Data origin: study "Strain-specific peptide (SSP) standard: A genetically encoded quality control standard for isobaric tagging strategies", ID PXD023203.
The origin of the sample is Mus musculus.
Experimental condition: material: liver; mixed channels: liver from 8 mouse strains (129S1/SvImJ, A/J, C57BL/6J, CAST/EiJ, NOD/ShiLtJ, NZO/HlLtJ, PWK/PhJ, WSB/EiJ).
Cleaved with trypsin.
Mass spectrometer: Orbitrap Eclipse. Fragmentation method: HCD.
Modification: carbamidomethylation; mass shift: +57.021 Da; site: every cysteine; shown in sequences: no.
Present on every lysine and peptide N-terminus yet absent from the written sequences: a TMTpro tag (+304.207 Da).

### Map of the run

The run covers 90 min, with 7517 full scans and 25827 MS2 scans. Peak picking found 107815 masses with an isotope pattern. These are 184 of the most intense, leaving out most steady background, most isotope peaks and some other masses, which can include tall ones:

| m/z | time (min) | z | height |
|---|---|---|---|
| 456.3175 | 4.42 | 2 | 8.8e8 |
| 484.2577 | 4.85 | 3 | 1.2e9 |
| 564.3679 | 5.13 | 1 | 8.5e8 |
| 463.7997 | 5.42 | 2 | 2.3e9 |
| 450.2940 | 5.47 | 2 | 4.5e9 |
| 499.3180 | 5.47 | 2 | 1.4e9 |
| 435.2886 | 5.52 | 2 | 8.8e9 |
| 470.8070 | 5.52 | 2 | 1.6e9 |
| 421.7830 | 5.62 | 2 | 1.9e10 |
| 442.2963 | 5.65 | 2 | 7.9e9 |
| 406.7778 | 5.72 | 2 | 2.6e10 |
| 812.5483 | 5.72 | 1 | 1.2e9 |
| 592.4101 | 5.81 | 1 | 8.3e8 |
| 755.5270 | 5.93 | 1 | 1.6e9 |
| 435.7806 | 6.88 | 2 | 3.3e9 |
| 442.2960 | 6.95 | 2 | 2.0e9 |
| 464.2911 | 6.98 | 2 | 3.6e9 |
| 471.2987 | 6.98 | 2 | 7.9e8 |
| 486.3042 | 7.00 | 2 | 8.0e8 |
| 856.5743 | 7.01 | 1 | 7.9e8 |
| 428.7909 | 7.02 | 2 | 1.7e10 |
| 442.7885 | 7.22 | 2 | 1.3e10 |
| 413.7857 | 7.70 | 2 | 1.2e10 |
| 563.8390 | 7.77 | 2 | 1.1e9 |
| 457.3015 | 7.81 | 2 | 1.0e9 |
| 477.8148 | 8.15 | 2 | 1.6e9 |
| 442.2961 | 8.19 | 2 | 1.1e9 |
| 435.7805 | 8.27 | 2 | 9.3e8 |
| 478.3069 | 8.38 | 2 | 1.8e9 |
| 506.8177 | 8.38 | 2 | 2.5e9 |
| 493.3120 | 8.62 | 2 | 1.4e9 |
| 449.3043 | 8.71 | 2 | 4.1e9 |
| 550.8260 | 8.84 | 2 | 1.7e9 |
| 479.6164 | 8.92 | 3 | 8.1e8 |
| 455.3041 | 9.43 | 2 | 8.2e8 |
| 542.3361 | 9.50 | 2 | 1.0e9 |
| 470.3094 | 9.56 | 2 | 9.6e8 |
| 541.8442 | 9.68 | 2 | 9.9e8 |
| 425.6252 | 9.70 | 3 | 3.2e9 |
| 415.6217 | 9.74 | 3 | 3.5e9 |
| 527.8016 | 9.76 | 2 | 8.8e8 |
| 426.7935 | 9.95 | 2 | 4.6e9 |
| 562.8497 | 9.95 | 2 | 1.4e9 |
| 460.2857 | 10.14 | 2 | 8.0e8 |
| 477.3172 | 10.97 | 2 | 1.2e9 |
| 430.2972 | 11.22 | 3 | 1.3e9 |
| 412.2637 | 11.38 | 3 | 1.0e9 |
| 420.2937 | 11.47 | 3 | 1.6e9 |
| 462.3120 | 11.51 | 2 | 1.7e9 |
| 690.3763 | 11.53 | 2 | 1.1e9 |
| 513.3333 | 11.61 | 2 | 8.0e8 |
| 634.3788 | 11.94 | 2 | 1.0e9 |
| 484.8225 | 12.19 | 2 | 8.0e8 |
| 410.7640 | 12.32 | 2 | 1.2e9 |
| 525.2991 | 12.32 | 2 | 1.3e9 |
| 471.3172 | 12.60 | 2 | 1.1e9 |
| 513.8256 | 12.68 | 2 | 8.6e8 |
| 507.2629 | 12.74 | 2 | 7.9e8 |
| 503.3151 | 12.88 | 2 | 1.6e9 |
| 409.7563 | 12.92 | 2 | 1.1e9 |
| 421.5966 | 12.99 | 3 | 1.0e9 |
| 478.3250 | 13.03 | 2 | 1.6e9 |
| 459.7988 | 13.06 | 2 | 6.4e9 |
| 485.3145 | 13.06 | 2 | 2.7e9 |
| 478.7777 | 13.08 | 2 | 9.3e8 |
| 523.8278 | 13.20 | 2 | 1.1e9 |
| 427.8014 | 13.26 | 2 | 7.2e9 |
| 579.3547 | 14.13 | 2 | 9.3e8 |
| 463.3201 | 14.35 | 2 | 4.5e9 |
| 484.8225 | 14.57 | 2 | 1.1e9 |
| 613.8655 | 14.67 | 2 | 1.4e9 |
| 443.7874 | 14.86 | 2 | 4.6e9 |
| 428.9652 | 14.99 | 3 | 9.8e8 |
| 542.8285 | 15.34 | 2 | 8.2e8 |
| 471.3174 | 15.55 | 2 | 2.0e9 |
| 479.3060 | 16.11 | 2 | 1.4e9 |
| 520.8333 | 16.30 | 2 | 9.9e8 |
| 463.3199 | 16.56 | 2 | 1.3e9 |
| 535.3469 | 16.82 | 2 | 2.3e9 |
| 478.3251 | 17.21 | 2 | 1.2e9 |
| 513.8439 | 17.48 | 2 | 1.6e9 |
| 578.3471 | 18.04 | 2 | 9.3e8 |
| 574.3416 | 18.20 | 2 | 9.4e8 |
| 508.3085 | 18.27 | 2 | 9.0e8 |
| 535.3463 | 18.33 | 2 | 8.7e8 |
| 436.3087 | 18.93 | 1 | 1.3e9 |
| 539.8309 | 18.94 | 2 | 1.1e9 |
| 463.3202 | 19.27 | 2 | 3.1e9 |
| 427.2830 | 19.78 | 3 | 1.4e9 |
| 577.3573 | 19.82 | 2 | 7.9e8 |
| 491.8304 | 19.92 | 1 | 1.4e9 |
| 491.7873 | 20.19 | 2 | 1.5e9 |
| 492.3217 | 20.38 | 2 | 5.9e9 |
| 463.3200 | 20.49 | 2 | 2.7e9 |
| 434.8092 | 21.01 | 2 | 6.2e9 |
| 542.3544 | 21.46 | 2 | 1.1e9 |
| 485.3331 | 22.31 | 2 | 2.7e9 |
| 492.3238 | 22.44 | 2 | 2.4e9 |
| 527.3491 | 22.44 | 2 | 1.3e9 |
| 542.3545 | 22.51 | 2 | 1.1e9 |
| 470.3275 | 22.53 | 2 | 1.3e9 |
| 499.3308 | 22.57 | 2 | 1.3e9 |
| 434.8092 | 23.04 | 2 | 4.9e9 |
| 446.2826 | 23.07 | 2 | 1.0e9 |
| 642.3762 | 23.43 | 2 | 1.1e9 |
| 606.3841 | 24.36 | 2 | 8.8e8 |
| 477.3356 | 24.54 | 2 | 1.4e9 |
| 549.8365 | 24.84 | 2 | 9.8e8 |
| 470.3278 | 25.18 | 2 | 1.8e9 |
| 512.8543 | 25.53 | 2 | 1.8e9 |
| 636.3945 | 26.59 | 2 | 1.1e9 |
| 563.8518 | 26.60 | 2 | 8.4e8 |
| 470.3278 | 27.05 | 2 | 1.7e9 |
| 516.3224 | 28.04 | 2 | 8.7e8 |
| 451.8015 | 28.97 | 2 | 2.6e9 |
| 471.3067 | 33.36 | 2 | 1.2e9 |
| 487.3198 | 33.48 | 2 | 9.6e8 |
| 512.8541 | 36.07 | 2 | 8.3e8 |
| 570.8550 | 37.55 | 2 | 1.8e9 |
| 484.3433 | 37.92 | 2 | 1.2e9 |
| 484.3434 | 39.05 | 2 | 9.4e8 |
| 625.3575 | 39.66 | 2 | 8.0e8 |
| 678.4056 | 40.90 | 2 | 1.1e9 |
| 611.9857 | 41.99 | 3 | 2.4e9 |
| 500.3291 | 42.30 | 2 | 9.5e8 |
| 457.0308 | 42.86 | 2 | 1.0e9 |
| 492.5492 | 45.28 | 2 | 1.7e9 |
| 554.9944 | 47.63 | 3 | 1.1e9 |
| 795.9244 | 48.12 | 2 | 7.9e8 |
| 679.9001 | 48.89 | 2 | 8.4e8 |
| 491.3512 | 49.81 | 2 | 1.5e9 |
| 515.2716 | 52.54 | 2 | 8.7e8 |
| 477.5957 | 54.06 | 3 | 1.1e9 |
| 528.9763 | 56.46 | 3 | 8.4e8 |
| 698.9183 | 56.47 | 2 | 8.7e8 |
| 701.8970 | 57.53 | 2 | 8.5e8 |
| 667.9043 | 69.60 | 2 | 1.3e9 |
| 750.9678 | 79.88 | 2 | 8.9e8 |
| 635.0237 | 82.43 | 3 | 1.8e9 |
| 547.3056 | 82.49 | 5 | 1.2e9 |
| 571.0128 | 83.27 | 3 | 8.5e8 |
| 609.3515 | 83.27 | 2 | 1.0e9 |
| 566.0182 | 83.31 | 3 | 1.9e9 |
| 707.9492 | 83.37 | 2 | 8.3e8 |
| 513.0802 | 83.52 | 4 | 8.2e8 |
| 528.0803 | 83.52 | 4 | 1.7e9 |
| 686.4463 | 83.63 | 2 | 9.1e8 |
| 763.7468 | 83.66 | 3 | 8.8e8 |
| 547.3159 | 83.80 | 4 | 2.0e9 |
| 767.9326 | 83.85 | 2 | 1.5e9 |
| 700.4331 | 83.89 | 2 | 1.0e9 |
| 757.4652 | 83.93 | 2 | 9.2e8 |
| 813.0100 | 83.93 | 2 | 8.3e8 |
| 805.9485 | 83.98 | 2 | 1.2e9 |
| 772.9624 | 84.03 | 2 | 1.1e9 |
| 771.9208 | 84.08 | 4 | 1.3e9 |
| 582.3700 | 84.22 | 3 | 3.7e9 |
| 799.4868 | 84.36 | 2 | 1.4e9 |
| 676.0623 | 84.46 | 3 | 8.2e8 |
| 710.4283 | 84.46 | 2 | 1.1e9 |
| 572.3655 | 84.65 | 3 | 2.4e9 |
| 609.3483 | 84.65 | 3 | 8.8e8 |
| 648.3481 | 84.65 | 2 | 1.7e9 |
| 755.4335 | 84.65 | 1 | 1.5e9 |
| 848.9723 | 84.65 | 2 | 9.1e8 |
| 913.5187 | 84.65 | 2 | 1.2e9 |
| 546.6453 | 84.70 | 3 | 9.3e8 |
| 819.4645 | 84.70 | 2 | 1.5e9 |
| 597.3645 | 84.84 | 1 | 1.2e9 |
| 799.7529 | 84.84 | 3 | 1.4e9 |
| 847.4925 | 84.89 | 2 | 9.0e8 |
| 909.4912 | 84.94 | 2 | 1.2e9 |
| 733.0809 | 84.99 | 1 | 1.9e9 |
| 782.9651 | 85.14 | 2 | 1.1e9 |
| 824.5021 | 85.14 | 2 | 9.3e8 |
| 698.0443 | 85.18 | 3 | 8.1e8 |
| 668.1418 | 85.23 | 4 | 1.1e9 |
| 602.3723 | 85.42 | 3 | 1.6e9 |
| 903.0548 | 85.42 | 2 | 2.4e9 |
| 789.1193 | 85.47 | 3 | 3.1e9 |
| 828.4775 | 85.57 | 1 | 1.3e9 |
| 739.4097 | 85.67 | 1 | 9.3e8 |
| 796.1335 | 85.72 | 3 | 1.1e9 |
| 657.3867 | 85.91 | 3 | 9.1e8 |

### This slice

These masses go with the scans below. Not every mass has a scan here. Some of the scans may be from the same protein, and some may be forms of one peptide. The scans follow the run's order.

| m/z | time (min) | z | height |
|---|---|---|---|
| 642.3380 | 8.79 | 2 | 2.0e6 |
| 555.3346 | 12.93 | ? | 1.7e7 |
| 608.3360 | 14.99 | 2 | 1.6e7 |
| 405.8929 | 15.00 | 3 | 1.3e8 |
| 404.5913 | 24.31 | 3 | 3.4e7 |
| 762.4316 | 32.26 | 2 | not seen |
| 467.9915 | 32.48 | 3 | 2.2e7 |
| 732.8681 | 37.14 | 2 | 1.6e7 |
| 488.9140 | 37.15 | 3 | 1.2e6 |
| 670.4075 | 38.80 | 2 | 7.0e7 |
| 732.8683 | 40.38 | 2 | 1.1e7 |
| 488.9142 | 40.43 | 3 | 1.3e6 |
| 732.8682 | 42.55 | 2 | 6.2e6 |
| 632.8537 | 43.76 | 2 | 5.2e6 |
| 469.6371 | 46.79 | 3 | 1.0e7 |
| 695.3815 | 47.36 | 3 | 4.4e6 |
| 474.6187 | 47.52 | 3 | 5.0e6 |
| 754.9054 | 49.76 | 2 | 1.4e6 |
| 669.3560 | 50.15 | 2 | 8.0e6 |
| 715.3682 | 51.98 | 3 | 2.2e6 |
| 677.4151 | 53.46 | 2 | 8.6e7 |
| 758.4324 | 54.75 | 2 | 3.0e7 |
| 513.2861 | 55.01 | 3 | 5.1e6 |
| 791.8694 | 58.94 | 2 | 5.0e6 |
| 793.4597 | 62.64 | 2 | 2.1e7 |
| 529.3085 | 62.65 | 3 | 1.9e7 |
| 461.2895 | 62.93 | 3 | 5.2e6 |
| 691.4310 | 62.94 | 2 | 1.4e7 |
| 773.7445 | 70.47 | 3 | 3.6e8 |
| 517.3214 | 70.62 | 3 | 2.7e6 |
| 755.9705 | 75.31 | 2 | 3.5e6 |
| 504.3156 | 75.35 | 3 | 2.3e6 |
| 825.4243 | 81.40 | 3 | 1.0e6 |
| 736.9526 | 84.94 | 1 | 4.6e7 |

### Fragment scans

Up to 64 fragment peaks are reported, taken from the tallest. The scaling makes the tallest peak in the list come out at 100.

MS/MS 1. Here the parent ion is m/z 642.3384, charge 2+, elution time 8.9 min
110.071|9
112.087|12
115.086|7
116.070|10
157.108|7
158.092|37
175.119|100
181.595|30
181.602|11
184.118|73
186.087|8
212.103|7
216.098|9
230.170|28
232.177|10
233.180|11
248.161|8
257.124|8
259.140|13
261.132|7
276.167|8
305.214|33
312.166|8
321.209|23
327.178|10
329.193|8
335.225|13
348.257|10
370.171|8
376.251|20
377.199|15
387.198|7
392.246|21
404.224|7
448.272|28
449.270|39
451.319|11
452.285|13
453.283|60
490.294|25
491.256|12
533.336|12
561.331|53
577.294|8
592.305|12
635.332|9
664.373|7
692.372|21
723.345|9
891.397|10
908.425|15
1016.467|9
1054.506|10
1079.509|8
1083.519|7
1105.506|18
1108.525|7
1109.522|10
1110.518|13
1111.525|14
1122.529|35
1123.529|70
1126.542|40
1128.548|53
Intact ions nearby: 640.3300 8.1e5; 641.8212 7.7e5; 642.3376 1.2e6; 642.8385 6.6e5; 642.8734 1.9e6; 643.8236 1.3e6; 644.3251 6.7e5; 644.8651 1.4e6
Fragment ions: 175.12 y1 +R, 276.17 y2 +T, 404.22 y3 +Q, 491.26 y4 +S, 592.31 y5 +T, 723.35 y6 +M, 908.43 y8 +NA, 376.25 b1 +A, 490.29 b2 +N, 561.33 b3 +A, 692.37 b4 +M, 157.11 y1-H2O, 158.09 y1-NH3, 259.14 y2-NH3, 387.20 y3-NH3, 891.40 y8-NH3, 348.26 a1, 533.34 a3, 664.37 a4, 112.09 immonium R-NH3, 305.21 whole tag
Best candidate: ANAMTSQTR (0.99)
Source protein: C-type lectin domain family 4 member F (Clec4f, P70194)

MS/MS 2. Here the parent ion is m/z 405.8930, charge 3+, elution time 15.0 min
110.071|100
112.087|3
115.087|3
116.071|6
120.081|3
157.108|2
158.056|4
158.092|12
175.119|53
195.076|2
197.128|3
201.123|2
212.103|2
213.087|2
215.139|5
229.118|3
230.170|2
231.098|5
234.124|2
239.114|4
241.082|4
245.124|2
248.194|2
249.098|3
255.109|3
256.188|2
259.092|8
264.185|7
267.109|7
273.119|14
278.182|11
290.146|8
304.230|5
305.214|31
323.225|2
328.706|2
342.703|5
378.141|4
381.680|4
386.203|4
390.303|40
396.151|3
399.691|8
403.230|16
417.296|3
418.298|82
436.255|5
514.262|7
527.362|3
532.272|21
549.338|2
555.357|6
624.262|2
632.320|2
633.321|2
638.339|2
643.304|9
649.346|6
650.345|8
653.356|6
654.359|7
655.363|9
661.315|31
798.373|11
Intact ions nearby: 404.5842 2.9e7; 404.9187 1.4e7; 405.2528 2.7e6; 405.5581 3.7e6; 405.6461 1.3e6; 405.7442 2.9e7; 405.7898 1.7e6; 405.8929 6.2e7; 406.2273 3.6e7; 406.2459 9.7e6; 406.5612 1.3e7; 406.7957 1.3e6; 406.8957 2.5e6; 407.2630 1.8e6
Fragment ions: 175.12 y1 +R, 290.15 y2 +D, 403.23 y3 +I, 532.27 y4 +E, 661.32 y5 +E, 798.37 y6 +H, 399.69 y6++, 418.30 b1 +L, 555.36 b2 +H, 278.18 b2++, 342.70 b3++ +E, 157.11 y1-H2O, 158.09 y1-NH3, 273.12 y2-NH3, 386.20 y3-NH3, 514.26 y4-H2O, 643.30 y5-H2O, 390.30 a1, 527.36 a2, 201.12 internal-ID-CO, 229.12 internal-ID, 231.10 internal-EE-CO, 239.11 internal-HE-CO, 241.08 internal-EE-H2O, 249.10 internal-HE-H2O, 259.09 internal-EE, 267.11 internal-HE, 378.14 internal-HEE-H2O, 396.15 internal-HEE, 110.07 immonium H, 112.09 immonium R-NH3, 305.21 whole tag
Best candidate: LHEEIDR (0.99)
Source protein: Cytochrome P450 2E1 (Cyp2e1, Q05421)

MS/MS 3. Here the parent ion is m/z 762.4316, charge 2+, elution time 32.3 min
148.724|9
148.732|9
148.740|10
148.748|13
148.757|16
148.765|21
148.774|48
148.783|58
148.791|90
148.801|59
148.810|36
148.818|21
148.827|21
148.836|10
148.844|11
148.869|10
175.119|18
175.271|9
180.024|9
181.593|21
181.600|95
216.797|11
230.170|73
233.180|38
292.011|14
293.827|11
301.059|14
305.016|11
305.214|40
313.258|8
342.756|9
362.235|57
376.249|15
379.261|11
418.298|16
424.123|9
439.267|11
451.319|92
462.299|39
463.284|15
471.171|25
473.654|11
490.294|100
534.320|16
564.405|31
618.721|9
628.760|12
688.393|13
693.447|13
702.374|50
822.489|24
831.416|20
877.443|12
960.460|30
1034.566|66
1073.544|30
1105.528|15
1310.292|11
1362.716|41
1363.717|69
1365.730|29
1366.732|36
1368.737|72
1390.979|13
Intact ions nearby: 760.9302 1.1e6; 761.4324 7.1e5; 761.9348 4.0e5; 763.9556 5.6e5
Fragment ions: 451.32 y1 +K, 564.41 y2 +L, 693.45 y3 +E, 822.49 y4 +E, 1034.57 y6 +PD, 362.24 b1 +G, 490.29 b2 +Q, 702.37 b4 +PD, 831.42 b5 +E, 960.46 b6 +E, 1073.54 b7 +L, 462.30 a2, 471.17 internal-PDEE, 305.21 whole tag
Best candidate: GQPDEELK (0.80)

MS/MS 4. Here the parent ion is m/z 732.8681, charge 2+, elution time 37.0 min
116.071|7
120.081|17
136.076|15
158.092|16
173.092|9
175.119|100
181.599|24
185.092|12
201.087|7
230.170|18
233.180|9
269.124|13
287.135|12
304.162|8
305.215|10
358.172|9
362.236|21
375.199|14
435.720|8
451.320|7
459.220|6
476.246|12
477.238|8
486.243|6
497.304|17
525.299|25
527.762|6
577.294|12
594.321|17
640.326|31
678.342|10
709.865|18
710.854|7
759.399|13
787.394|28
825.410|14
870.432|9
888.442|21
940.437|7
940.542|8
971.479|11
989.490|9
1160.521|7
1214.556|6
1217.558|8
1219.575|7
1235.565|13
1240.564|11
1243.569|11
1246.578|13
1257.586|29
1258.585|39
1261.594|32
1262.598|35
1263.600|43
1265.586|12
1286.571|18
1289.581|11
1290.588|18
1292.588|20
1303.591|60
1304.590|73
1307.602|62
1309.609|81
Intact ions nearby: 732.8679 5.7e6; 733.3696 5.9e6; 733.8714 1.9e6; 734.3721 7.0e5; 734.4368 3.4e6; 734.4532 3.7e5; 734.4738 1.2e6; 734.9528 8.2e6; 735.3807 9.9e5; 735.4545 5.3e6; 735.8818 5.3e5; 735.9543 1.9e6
Fragment ions: 175.12 y1 +R, 304.16 y2 +E, 375.20 y3 +A, 476.25 y4 +T, 577.29 y5 +T, 678.34 y6 +T, 825.41 y7 +F, 940.44 y8 +S[+27.9949], 362.24 b1 +G, 525.30 b2 +Y, 640.33 b3 +S[+27.9949], 787.39 b4 +F, 888.44 b5 +T, 989.49 b6 +T, 158.09 y1-NH3, 287.14 y2-NH3, 358.17 y3-NH3, 459.22 y4-NH3, 870.43 b5-H2O, 971.48 b6-H2O, 497.30 a2, 759.40 a4, 120.08 immonium F, 136.08 immonium Y, 305.22 whole tag
Best candidate: GYS[+27.9949]FTTTAER (0.90)
Source protein: Actin, cytoplasmic 2 (Actg1, P63260) (or a close relative)

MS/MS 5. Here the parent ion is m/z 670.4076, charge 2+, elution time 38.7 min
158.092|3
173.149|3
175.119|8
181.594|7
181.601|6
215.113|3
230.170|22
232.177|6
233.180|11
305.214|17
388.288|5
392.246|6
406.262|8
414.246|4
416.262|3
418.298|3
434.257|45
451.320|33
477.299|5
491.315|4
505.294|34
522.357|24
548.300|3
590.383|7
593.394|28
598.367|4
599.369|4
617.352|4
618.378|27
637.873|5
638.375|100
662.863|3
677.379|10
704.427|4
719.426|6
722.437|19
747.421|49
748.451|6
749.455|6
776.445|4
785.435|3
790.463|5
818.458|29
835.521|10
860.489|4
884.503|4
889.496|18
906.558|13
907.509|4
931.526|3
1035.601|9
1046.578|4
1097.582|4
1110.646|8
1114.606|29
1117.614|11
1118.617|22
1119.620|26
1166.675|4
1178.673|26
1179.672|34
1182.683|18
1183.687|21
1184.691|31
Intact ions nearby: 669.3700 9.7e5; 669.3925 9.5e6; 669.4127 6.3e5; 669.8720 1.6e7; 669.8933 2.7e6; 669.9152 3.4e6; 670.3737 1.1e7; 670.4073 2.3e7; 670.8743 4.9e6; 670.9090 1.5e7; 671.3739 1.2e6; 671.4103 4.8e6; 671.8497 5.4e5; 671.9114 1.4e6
Fragment ions: 451.32 y1 +K, 522.36 y2 +A, 593.39 y3 +A, 722.44 y4 +E, 835.52 y5 +L, 906.56 y6 +A, 434.26 b1 +E, 505.29 b2 +A, 618.38 b3 +L, 747.42 b4 +E, 818.46 b5 +A, 889.50 b6 +A, 704.43 y4-H2O, 406.26 a1, 477.30 a2, 590.38 a3, 719.43 a4, 790.46 a5, 305.21 whole tag
Best candidate: EALEAAK (0.98)
Source protein: Succinate--CoA ligase [GDP-forming] subunit beta, mitochondrial (Suclg2, Q9Z2I8)

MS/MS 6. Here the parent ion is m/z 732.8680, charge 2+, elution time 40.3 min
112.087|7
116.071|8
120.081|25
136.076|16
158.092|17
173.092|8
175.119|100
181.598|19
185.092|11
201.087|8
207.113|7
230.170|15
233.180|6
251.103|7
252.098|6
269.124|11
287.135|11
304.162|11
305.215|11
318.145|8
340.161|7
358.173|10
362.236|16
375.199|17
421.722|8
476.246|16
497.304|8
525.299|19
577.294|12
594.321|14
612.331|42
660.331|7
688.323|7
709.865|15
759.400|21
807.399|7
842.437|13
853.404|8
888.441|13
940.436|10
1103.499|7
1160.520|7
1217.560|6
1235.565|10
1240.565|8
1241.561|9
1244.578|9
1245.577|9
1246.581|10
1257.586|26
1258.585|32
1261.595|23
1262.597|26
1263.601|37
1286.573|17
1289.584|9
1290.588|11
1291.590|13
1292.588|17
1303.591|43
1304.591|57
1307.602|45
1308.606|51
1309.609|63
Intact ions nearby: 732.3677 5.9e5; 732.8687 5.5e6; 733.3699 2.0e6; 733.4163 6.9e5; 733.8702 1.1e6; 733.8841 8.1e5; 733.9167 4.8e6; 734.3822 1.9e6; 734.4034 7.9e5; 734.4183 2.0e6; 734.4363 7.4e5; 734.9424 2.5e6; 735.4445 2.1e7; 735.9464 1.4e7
The same precursor as scan 4, but 3 min later. A modification may sit on another residue here, which would move the fragments between the two sites. The peaks in common include that scan's b2, b5, y1, y2, y3, y4, y5 and y8.
Fragment ions: 175.12 y1 +R, 304.16 y2 +E, 375.20 y3 +A, 476.25 y4 +T, 577.29 y5 +T, 853.40 y7 +FT[+27.9949], 940.44 y8 +S, 1103.50 y9 +Y, 362.24 b1 +G, 525.30 b2 +Y, 612.33 b3 +S, 759.40 b4 +F, 888.44 b5 +T[+27.9949], 158.09 y1-NH3, 287.14 y2-NH3, 358.17 y3-NH3, 688.32 y6-H2O, 594.32 b3-H2O, 497.30 a2, 112.09 immonium R-NH3, 120.08 immonium F, 136.08 immonium Y, 305.22 whole tag
Best candidate: GYSFT[+27.9949]TTAER (0.85)
Source protein: Actin, cytoplasmic 2 (Actg1, P63260) (or a close relative)

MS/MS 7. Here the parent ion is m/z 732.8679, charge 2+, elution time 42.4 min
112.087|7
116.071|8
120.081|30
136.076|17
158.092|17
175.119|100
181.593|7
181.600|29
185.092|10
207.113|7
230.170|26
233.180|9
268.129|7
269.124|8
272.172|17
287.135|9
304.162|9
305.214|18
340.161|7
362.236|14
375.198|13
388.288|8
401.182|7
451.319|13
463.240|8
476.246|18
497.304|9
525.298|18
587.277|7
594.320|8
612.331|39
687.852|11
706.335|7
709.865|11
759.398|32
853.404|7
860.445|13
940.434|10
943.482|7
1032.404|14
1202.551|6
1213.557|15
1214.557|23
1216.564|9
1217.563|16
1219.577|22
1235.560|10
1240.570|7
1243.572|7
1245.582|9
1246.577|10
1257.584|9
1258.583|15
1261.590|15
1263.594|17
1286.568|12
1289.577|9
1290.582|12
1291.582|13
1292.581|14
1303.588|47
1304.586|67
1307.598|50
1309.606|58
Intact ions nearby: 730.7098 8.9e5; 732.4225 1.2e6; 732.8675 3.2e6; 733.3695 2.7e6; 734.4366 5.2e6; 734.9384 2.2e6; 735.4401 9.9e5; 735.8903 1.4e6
The same precursor as scan 6, but 2 min later. A modification may sit on another residue here, which would move the fragments between the two sites. Shared peaks include scan 6's b3, b4, y1, y2, y3, y4, y7 and y8.
Fragment ions: 175.12 y1 +R, 304.16 y2 +E, 375.20 y3 +A, 476.25 y4 +T, 706.34 y6 +TT[+27.9949], 853.40 y7 +F, 940.43 y8 +S, 362.24 b1 +G, 525.30 b2 +Y, 612.33 b3 +S, 759.40 b4 +F, 860.45 b5 +T, 158.09 y1-NH3, 287.14 y2-NH3, 587.28 y5-H2O, 594.32 b3-H2O, 497.30 a2, 112.09 immonium R-NH3, 120.08 immonium F, 136.08 immonium Y, 305.21 whole tag
Best candidate: GYSFTT[+27.9949]TAER (0.60); alternatively GYSFTTT[+27.9949]AER (0.30)
Positional isomers that this scan does not fully resolve.
Source protein: Actin, cytoplasmic 2 (Actg1, P63260) (or a close relative)

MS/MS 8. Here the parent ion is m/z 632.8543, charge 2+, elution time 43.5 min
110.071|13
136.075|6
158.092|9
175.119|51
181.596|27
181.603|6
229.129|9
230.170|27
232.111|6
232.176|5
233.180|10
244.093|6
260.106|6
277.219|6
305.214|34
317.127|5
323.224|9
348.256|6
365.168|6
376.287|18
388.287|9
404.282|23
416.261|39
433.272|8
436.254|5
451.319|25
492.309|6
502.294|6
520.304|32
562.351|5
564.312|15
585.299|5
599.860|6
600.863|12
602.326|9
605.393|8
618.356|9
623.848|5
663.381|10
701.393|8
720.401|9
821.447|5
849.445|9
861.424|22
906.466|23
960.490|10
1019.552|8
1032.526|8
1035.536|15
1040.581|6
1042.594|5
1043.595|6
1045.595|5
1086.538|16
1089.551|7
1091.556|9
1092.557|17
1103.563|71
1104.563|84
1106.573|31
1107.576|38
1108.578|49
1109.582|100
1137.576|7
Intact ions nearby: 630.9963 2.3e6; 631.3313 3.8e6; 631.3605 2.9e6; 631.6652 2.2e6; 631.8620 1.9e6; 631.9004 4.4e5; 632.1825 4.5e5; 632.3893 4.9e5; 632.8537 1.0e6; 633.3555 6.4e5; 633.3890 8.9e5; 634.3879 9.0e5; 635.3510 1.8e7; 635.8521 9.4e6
Fragment ions: 175.12 y1 +R, 416.26 y4 +GLA, 602.33 y6 +GE, 701.39 y7 +V, 861.42 y8 +C, 404.28 b1 +V, 564.31 b2 +C, 663.38 b3 +V, 720.40 b4 +G, 849.45 b5 +E, 906.47 b6 +G, 1019.55 b7 +L, 158.09 y1-NH3, 229.13 y2-NH3, 585.30 y6-NH3, 376.29 a1, 821.45 a5, 623.85 precursor-H2O++, 244.09 internal-GEG, 317.13 internal-CVG, 305.21 whole tag
Best candidate: VCVGEGLAR (0.99)
Source protein: Cytochrome P450 2E1 (Cyp2e1, Q05421)

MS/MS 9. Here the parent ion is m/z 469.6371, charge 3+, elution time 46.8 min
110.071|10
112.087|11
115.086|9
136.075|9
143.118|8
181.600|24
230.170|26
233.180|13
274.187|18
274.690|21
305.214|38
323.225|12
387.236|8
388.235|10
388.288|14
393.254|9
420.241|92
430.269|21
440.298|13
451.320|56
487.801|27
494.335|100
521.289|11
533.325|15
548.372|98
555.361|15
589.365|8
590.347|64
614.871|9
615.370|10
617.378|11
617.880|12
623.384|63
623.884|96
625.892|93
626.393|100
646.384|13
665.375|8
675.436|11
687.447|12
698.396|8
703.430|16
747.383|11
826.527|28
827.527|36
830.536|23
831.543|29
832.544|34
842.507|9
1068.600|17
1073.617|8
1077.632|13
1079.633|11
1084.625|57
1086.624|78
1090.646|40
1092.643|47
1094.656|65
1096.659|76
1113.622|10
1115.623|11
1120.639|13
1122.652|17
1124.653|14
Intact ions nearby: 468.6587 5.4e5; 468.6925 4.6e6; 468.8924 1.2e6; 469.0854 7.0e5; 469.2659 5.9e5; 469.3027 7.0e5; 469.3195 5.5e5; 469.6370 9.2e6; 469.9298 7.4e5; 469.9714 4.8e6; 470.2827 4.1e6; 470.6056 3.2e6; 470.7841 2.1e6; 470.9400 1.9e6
Fragment ions: 451.32 y1 +K, 548.37 y2 +P, 274.69 y2++, 494.34 y6++, 420.24 b1 +D, 533.33 b2 +L, 590.35 b3 +G, 703.43 b4 +L, 430.27 b5++ +R, 687.45 y3-NH3, 842.51 b5-NH3, 675.44 a4, 440.30 internal-LGLR, 112.09 immonium R-NH3, 305.21 whole tag
Best candidate: DLGLRPK (0.99)
Source protein: Carboxypeptidase Q (Cpq, Q9WVJ3)

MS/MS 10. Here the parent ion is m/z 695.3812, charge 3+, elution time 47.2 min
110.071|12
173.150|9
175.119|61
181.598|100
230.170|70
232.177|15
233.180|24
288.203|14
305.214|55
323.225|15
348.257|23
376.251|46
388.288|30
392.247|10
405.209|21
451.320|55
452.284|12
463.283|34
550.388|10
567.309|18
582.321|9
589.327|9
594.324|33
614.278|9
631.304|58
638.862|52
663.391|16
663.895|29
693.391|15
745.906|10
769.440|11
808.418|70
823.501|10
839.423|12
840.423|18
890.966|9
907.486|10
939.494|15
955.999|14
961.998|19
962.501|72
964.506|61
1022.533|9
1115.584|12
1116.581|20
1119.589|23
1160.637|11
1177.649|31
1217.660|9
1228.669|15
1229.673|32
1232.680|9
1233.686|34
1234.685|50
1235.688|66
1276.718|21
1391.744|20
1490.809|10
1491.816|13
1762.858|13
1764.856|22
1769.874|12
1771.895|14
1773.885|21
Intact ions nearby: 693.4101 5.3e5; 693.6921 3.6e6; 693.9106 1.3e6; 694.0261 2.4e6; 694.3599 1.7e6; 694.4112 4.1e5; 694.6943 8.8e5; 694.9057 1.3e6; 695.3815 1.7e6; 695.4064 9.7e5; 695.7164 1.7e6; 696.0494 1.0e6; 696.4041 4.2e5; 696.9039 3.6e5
Fragment ions: 175.12 y1 +R, 405.21 y3 +TE, 631.30 y5 +PE, 1177.65 y8 +GGK, 589.33 y8++, 1276.72 y9 +V, 638.86 y9++, 1391.74 y10 +D, 1490.81 y11 +V, 745.91 y11++, 376.25 b1 +A, 463.28 b2 +S, 594.32 b3 +M, 693.39 b4 +V, 808.42 b5 +D, 907.49 b6 +V, 964.51 b7 +G, 614.28 y5-NH3, 348.26 a1, 305.21 whole tag, 1491.82 y11 isotope
Best candidate: ASMVDVGGKPETER (0.99)
Source protein: Molybdenum cofactor biosynthesis protein 1 (Mocs1, Q5RKZ7)

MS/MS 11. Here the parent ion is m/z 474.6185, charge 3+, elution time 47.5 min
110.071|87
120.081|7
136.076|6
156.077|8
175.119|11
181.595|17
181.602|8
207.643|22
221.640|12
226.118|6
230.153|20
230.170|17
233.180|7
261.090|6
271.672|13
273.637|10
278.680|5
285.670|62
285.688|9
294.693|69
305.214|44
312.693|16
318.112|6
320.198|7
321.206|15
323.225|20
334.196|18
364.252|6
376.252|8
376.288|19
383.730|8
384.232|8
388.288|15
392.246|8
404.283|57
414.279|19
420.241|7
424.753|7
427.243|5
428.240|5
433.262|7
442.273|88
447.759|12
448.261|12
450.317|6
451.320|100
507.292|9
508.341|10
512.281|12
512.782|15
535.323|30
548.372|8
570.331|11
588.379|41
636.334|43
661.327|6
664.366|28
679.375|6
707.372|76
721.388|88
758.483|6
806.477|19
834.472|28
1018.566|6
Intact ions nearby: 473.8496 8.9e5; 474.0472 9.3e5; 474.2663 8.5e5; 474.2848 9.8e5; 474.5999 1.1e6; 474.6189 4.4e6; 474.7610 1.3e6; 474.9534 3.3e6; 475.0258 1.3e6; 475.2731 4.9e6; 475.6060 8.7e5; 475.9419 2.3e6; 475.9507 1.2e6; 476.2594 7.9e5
Fragment ions: 451.32 y1 +K, 588.38 y2 +H, 294.69 y2++, 758.48 y4 +GI, 1018.57 y6 +ME, 404.28 b1 +V, 535.32 b2 +M, 664.37 b3 +E, 721.39 b4 +G, 834.47 b5 +I, 376.29 a1, 806.48 a5, 261.09 internal-ME, 318.11 internal-MEG, 110.07 immonium H, 305.21 whole tag
Best candidate: VMEGIHK (0.99)
Source protein: Molybdenum cofactor biosynthesis protein 1 (Mocs1, Q5RKZ7)

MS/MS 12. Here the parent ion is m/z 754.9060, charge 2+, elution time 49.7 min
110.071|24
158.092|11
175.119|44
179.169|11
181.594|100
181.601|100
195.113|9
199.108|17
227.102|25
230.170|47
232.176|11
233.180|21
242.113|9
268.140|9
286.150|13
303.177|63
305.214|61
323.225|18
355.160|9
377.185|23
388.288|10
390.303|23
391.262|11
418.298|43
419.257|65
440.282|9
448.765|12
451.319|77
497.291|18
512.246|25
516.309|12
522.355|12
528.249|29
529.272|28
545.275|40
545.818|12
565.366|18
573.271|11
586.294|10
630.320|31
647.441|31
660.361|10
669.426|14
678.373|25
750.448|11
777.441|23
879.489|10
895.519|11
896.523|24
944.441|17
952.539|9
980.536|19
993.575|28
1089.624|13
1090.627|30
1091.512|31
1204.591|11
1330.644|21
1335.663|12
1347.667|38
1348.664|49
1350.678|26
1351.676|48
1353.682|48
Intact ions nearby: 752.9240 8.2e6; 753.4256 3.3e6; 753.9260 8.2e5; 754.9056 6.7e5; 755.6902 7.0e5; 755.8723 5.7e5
Fragment ions: 175.12 y1 +R, 303.18 y2 +Q, 529.27 y4 +PE, 630.32 y5 +T, 944.44 y8 +GQE, 1091.51 y9 +F, 418.30 b1 +L, 565.37 b2 +F, 750.45 b4 +GQ, 879.49 b5 +E, 980.54 b6 +T, 158.09 y1-NH3, 286.15 y2-NH3, 512.25 y4-NH3, 390.30 a1, 952.54 a6, 355.16 internal-PEQ, 305.21 whole tag
Best candidate: LFGQETPEQR (0.99)
Source protein: Sorting nexin-4 (Snx4, Q91YJ2)

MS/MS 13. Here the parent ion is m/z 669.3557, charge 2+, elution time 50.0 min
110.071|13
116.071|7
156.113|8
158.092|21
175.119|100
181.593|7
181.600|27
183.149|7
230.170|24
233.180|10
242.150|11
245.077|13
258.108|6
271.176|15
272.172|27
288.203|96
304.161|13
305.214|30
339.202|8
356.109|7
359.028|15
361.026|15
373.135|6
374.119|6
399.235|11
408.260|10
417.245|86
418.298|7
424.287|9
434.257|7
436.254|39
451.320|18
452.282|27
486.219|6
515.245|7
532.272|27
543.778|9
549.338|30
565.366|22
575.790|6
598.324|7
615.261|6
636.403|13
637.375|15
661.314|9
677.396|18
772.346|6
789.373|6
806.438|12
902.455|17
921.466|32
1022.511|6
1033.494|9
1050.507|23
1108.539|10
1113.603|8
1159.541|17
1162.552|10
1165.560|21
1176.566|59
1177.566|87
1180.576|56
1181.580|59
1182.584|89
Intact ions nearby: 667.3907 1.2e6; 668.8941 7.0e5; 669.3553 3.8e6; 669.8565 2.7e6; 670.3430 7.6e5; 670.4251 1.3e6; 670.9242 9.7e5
Fragment ions: 175.12 y1 +R, 288.20 y2 +L, 417.25 y3 +E, 532.27 y4 +D, 661.31 y5 +E, 789.37 y6 +Q, 902.46 y7 +L, 436.25 b1 +M, 549.34 b2 +L, 677.40 b3 +Q, 806.44 b4 +E, 921.47 b5 +D, 1050.51 b6 +E, 158.09 y1-NH3, 271.18 y2-NH3, 399.24 y3-H2O, 515.25 y4-NH3, 772.35 y6-NH3, 408.26 a1, 1022.51 a6, 242.15 internal-LQ, 245.08 internal-ED, 258.11 internal-QE, 356.11 internal-EDE-H2O, 373.14 internal-QED, 374.12 internal-EDE, 486.22 internal-LQED, 305.21 whole tag
Best candidate: MLQEDELR (0.99)
Source protein: ADP-ribosylation factor 5 (Arf5, P84084)

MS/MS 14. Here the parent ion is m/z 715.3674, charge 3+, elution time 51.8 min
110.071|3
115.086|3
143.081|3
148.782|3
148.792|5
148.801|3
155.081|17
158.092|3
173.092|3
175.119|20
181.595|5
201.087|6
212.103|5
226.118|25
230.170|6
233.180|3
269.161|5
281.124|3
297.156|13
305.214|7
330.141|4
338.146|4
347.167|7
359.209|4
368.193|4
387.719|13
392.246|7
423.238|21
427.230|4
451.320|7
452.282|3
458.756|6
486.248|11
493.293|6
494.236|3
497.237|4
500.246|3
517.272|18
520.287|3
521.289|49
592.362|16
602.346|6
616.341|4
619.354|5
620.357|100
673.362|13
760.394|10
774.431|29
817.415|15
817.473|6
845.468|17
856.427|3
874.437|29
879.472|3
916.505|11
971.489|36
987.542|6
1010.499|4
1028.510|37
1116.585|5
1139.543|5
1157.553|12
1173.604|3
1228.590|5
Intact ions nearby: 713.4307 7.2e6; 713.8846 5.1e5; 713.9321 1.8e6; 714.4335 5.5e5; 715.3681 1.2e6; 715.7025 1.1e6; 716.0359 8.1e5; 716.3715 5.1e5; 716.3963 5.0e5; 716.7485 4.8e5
Fragment ions: 175.12 y1 +R, 774.43 b5, 158.09 y1-NH3, 110.07 immonium H, 305.21 whole tag
Best candidate: AINNGNPVPYSDHGLDR selected as M+1 (0.40); alternatively VESPGANWDPRWNRR (0.05)
Another sequence also explains some of the peaks.
Source protein: Sorbin and SH3 domain-containing protein 1 (Sorbs1, Q62417), if the peptide is right

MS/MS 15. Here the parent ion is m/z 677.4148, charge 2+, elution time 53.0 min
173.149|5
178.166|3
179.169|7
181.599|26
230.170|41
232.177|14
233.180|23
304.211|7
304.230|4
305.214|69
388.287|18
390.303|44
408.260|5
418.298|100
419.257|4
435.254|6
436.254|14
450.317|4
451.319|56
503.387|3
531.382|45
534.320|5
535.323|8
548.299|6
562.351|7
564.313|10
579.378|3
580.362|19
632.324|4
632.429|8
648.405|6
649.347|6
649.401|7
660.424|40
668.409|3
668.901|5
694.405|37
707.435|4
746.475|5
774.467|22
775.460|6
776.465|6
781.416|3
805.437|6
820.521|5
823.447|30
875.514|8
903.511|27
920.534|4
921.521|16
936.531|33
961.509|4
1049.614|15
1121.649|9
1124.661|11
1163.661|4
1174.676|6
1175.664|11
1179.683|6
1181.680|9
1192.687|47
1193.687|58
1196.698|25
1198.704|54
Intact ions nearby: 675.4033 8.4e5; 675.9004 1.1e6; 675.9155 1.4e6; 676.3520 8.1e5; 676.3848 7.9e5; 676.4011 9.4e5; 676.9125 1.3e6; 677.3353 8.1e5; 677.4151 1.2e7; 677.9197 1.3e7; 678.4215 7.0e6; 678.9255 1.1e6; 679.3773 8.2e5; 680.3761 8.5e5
Fragment ions: 451.32 y1 +K, 694.41 y4 +AGD, 823.45 y5 +E, 936.53 y6 +I, 418.30 b1 +L, 531.38 b2 +I, 660.42 b3 +E, 903.51 b6 +AGD, 805.44 y5-H2O, 390.30 a1, 503.39 a2, 632.43 a3, 875.51 a6, 668.41 precursor-H2O++, 668.90 precursor-NH3++, 305.21 whole tag
Best candidate: LIEAGDK (0.25)
Source protein: Ligand dependent nuclear receptor corepressor-like (Lcorl, A0A571BEC4), if the peptide is right

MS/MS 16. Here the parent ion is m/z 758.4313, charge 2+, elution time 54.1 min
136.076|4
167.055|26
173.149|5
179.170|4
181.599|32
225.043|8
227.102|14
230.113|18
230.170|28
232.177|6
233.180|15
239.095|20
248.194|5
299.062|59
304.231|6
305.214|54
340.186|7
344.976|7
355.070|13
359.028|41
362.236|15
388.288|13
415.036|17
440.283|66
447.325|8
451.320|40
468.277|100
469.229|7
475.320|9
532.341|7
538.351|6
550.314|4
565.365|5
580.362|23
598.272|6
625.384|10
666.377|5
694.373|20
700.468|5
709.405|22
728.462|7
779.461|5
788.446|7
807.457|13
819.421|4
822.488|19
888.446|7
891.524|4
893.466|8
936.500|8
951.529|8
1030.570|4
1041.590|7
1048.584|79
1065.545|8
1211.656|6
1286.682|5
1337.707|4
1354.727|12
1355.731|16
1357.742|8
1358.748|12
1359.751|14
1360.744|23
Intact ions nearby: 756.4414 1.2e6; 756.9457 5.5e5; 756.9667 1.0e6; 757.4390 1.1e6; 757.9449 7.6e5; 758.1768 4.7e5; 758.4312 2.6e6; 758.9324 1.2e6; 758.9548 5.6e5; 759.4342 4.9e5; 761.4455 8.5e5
Fragment ions: 451.32 y1 +K, 580.36 y2 +E, 709.41 y3 +E, 822.49 y4 +I, 951.53 y5 +E, 1048.58 y6 +P, 468.28 b1 +Y, 694.37 b3 +PE, 807.46 b4 +I, 936.50 b5 +E, 1065.55 b6 +E, 1030.57 y6-H2O, 440.28 a1, 666.38 a3, 779.46 a4, 227.10 internal-PE, 340.19 internal-PEI, 469.23 internal-PEIE, 598.27 internal-PEIEE, 136.08 immonium Y, 305.21 whole tag
Best candidate: YPEIEEK (0.99)
Source protein: Cytochrome P450 2E1 (Cyp2e1, Q05421)

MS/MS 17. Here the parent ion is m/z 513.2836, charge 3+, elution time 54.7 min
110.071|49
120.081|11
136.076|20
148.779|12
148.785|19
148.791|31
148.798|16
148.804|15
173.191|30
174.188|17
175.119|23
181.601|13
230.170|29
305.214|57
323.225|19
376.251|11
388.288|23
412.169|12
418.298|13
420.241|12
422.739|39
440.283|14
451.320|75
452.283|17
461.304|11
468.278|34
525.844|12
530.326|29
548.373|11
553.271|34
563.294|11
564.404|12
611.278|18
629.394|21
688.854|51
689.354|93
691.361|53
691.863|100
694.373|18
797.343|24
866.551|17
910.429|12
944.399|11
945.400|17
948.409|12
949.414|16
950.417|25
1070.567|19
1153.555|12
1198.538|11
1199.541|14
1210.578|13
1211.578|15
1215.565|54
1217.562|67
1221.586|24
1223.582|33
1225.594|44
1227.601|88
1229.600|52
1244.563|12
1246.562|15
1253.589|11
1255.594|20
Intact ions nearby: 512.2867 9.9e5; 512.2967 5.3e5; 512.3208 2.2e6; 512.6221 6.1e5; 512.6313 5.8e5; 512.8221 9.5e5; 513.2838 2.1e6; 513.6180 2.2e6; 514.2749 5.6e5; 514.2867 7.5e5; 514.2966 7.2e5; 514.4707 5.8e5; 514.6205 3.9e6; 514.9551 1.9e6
Fragment ions: no assignments
Best candidate: unidentified

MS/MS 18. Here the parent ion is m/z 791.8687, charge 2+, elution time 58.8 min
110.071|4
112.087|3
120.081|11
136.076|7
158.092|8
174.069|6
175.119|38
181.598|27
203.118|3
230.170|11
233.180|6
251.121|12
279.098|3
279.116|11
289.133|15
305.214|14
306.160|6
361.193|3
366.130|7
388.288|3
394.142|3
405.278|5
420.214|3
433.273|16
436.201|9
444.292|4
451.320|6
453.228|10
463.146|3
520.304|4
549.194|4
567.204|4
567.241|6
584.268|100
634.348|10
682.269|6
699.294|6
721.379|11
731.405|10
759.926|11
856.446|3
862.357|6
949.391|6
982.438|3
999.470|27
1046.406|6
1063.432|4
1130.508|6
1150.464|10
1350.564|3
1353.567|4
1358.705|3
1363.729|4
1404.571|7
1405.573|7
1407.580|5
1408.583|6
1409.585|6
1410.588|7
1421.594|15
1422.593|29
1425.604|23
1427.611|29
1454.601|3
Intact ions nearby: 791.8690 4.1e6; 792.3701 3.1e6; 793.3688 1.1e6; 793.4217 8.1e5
Fragment ions: 175.12 y1 +R, 306.16 y2 +M, 453.23 y3 +F, 584.27 y4 +M, 699.29 y5 +D, 862.36 y6 +Y, 949.39 y7 +S, 1063.43 y8 +N, 1150.46 y9 +S, 433.27 b1 +Q, 520.30 b2 +S, 634.35 b3 +N, 721.38 b4 +S, 999.47 b6 +YD, 1130.51 b7 +M, 158.09 y1-NH3, 289.13 y2-NH3, 436.20 y3-NH3, 567.24 y4-NH3, 682.27 y5-NH3, 1046.41 y8-NH3, 982.44 b6-NH3, 405.28 a1, 251.12 internal-MF-CO, 279.10 internal-YD, 279.12 internal-MF, 366.13 internal-SYD, 394.14 internal-DMF, 112.09 immonium R-NH3, 120.08 immonium F, 136.08 immonium Y, 305.21 whole tag
Best candidate: QSNSYDMFMR (0.99)
Source protein: Aspartate--tRNA ligase, cytoplasmic (Dars1, Q922B2)

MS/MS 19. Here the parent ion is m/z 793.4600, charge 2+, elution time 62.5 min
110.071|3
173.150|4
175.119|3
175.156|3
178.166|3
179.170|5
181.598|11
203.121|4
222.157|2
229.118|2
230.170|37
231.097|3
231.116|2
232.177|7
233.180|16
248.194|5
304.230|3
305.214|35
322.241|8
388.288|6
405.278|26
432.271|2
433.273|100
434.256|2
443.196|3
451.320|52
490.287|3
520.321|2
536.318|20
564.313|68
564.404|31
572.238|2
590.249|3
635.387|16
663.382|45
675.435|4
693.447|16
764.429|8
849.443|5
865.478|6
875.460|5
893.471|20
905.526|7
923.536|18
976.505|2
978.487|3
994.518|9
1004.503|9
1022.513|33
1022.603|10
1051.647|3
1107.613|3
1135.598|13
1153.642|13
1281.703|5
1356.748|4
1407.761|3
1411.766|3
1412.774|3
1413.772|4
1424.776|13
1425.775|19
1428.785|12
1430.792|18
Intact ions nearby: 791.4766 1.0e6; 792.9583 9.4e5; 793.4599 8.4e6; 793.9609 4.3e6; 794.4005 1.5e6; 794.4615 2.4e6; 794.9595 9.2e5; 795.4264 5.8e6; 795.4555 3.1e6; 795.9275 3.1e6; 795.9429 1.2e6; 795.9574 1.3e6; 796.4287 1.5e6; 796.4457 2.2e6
Fragment ions: 451.32 y1 +K, 564.40 y2 +L, 693.45 y3 +E, 923.54 y5 +ET, 1022.60 y6 +V, 1153.64 y7 +M, 433.27 b1 +Q, 564.31 b2 +M, 663.38 b3 +V, 893.47 b5 +ET, 1022.51 b6 +E, 1135.60 b7 +L, 675.44 y3-H2O, 905.53 y5-H2O, 875.46 b5-H2O, 1004.50 b6-H2O, 405.28 a1, 536.32 a2, 635.39 a3, 865.48 a5, 994.52 a6, 203.12 internal-MV-CO, 229.12 internal-VE, 231.10 internal-ET, 231.12 internal-MV, 305.21 whole tag
Best candidate: QMVETELK (0.98)
Source protein: 14-3-3 protein epsilon (Ywhae, P62259)

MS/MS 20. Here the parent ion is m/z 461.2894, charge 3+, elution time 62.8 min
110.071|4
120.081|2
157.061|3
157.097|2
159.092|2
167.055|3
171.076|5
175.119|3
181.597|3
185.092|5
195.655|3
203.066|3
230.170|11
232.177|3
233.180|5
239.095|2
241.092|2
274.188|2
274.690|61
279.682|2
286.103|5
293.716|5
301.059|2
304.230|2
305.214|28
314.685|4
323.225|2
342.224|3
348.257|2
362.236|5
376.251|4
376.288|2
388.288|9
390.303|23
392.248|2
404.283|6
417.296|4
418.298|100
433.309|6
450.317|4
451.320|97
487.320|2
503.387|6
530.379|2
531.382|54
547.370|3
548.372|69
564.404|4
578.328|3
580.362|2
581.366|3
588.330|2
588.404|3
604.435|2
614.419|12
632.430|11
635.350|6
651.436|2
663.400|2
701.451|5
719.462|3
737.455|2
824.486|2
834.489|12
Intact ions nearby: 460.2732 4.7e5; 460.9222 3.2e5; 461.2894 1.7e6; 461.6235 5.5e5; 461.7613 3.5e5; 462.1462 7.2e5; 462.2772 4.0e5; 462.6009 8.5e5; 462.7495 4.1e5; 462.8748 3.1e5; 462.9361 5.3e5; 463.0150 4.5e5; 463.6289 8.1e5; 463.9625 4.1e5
Fragment ions: 451.32 y1 +K, 548.37 y2 +P, 274.69 y2++, 663.40 y3 +D, 418.30 b1 +L, 531.38 b2 +L, 632.43 b3 +T, 719.46 b4 +S, 834.49 b5 +D, 433.31 y1-H2O, 614.42 b3-H2O, 701.45 b4-H2O, 390.30 a1, 503.39 a2, 604.44 a3, 203.07 internal-SD, 305.21 whole tag
Best candidate: LLTSDPK (0.99)
Source protein: Succinate--CoA ligase [GDP-forming] subunit beta, mitochondrial (Suclg2, Q9Z2I8)

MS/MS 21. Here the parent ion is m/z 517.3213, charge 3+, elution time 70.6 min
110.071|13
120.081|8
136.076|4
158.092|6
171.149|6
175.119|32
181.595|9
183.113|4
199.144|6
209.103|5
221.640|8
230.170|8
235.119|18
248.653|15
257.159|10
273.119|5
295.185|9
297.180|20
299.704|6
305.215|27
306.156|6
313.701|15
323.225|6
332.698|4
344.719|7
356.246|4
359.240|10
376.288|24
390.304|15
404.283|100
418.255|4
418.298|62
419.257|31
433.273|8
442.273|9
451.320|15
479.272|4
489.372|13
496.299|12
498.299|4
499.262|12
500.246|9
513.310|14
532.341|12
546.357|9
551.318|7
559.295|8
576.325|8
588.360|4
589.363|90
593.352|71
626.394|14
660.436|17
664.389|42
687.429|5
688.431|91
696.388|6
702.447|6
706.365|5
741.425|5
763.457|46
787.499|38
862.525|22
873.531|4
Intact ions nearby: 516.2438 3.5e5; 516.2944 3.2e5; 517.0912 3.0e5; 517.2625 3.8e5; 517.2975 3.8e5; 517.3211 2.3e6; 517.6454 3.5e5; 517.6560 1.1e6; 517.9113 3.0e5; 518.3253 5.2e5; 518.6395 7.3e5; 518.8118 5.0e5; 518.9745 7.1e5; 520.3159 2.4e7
Fragment ions: 175.12 y1 +R, 359.24 y3 +AL, 496.30 y4 +H, 248.65 y4++, 593.35 y5 +P, 297.18 y5++, 664.39 y6 +A, 332.70 y6++, 763.46 y7 +V, 862.53 y8 +V, 419.26 b1 +N, 532.34 b2 +L, 589.36 b3 +G, 688.43 b4 +V, 787.50 b5 +V, 158.09 y1-NH3, 479.27 y4-NH3, 576.33 y5-NH3, 660.44 a4, 171.15 internal-VV-CO, 199.14 internal-VV, 209.10 internal-HA, 235.12 internal-PH, 306.16 internal-APH, 110.07 immonium H, 305.22 whole tag
Best candidate: NLGVVVAPHALR (0.99)
Source protein: Large ribosomal subunit protein bL9m (Mrpl9, Q99N94)

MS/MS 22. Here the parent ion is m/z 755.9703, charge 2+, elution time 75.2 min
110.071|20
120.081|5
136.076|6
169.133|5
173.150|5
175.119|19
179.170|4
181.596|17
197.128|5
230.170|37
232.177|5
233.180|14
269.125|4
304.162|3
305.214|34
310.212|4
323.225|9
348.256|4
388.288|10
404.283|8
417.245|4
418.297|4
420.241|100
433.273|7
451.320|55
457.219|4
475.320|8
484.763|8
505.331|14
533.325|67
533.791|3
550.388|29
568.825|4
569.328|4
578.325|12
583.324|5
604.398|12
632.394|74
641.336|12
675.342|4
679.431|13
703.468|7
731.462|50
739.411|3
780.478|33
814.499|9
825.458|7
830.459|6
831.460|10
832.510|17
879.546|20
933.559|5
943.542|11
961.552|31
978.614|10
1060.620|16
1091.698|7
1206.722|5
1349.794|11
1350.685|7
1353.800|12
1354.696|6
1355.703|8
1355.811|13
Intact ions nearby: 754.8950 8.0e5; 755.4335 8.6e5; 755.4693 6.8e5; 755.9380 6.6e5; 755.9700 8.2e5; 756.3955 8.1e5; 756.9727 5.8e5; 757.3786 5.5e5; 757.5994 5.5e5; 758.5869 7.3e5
Fragment ions: 451.32 y1 +K, 550.39 y2 +V, 679.43 y3 +E, 780.48 y4 +T, 879.55 y5 +V, 978.61 y6 +V, 1091.70 y7 +I, 420.24 b1 +D, 533.33 b2 +I, 632.39 b3 +V, 731.46 b4 +V, 832.51 b5 +T, 961.55 b6 +E, 1060.62 b7 +V, 814.50 b5-H2O, 943.54 b6-H2O, 505.33 a2, 604.40 a3, 703.47 a4, 933.56 a6, 305.21 whole tag
Best candidate: DIVVTEVK (0.99)
Source protein: Molybdenum cofactor biosynthesis protein 1 (Mocs1, Q5RKZ7)

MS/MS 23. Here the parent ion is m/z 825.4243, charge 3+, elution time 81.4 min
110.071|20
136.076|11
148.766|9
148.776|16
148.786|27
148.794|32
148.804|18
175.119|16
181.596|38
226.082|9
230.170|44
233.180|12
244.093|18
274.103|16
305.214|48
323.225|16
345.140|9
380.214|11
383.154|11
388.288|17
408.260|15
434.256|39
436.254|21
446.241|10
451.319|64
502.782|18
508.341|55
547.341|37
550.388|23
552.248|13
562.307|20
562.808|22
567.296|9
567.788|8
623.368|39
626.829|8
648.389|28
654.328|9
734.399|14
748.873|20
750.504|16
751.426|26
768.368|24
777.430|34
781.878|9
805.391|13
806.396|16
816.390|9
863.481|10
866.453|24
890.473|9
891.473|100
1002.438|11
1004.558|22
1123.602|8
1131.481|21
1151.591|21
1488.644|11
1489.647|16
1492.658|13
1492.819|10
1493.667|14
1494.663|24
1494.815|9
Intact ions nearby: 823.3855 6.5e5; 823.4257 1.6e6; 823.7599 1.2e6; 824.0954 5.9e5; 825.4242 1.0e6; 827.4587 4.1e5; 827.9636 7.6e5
Fragment ions: 451.32 y1 +K, 508.34 y2 +G, 623.37 y3 +D, 751.43 y4 +Q, 866.45 y5 +D, 434.26 b1 +E, 547.34 b2 +I, 648.39 b3 +T, 777.43 b4 +E, 891.47 b5 +N, 1004.56 b6 +L, 1151.59 b7 +M[+15.9949], 734.40 y4-NH3, 567.30 y8-H2O++, 567.79 y8-NH3++, 863.48 a5, 1123.60 a7, 274.10 internal-TGD, 345.14 internal-TEN, 305.21 whole tag
Best candidate: EITENLM[+15.9949]ATGDLDQDGK (0.99)
Source protein: Plastin-2 (Lcp1, Q61233)

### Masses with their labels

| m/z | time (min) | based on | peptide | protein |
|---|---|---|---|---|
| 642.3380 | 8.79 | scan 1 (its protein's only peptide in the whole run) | ANAMTSQTR | Clec4f (rests on one peptide) |
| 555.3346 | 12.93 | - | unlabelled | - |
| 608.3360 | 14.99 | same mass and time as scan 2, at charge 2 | LHEEIDR | Cyp2e1 |
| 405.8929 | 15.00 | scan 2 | LHEEIDR | Cyp2e1 |
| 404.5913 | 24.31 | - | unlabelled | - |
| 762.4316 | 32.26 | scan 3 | GQPDEELK (uncertain) | - |
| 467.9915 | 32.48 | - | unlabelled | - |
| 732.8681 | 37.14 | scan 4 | GYS[+27.9949]FTTTAER | Actg1 (or a close relative) |
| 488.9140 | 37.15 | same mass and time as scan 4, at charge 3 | GYS[+27.9949]FTTTAER | Actg1 (or a close relative) |
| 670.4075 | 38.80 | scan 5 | EALEAAK | Suclg2 |
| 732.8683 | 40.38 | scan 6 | GYSFT[+27.9949]TTAER | Actg1 (or a close relative) |
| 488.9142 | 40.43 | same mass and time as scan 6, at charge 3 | GYSFT[+27.9949]TTAER | Actg1 (or a close relative) |
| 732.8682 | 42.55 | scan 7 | GYSFTT[+27.9949]TAER (site uncertain) | Actg1 (or a close relative) |
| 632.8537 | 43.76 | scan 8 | VCVGEGLAR | Cyp2e1 |
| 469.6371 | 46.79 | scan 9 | DLGLRPK | Cpq |
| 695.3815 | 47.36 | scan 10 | ASMVDVGGKPETER | Mocs1 |
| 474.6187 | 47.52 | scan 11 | VMEGIHK | Mocs1 |
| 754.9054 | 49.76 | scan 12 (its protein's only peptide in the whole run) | LFGQETPEQR | Snx4 (rests on one peptide) |
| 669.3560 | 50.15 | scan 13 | MLQEDELR | Arf5 |
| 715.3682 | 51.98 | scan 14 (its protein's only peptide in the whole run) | AINNGNPVPYSDHGLDR selected as M+1 (only a guess) | Sorbs1, if the peptide is right (rests on one peptide) |
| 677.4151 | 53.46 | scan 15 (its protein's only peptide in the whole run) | LIEAGDK (only a guess) | Lcorl, if the peptide is right (rests on one peptide) |
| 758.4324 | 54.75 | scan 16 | YPEIEEK | Cyp2e1 |
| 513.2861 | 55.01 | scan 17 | unlabelled | - |
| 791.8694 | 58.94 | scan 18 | QSNSYDMFMR | Dars1 |
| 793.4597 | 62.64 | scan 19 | QMVETELK | Ywhae |
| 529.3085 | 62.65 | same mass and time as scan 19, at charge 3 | QMVETELK | Ywhae |
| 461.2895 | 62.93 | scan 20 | LLTSDPK | Suclg2 |
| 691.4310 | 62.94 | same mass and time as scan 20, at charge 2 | LLTSDPK | Suclg2 |
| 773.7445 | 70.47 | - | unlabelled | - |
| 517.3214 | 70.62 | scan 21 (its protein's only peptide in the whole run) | NLGVVVAPHALR | Mrpl9 (rests on one peptide) |
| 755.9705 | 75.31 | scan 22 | DIVVTEVK | Mocs1 |
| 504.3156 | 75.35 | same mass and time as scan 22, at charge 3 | DIVVTEVK | Mocs1 |
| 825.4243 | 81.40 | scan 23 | EITENLM[+15.9949]ATGDLDQDGK | Lcp1 |
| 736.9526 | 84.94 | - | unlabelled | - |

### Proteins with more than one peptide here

- Scans 2, 8 and 16: 3 peptides of Cytochrome P450 2E1 (Cyp2e1, Q05421). These scans cover residues 318-331 and 436-444 of its 493 residues.
- Scans 5 and 20: 2 peptides of Succinate--CoA ligase [GDP-forming] subunit beta, mitochondrial (Suclg2, Q9Z2I8). These scans cover residues 68-74 and 349-355 of its 433 residues.
- Scans 10, 11 and 22: 3 peptides of Molybdenum cofactor biosynthesis protein 1 (Mocs1, Q5RKZ7). These scans cover residues 199-205, 491-504 and 614-621 of its 636 residues.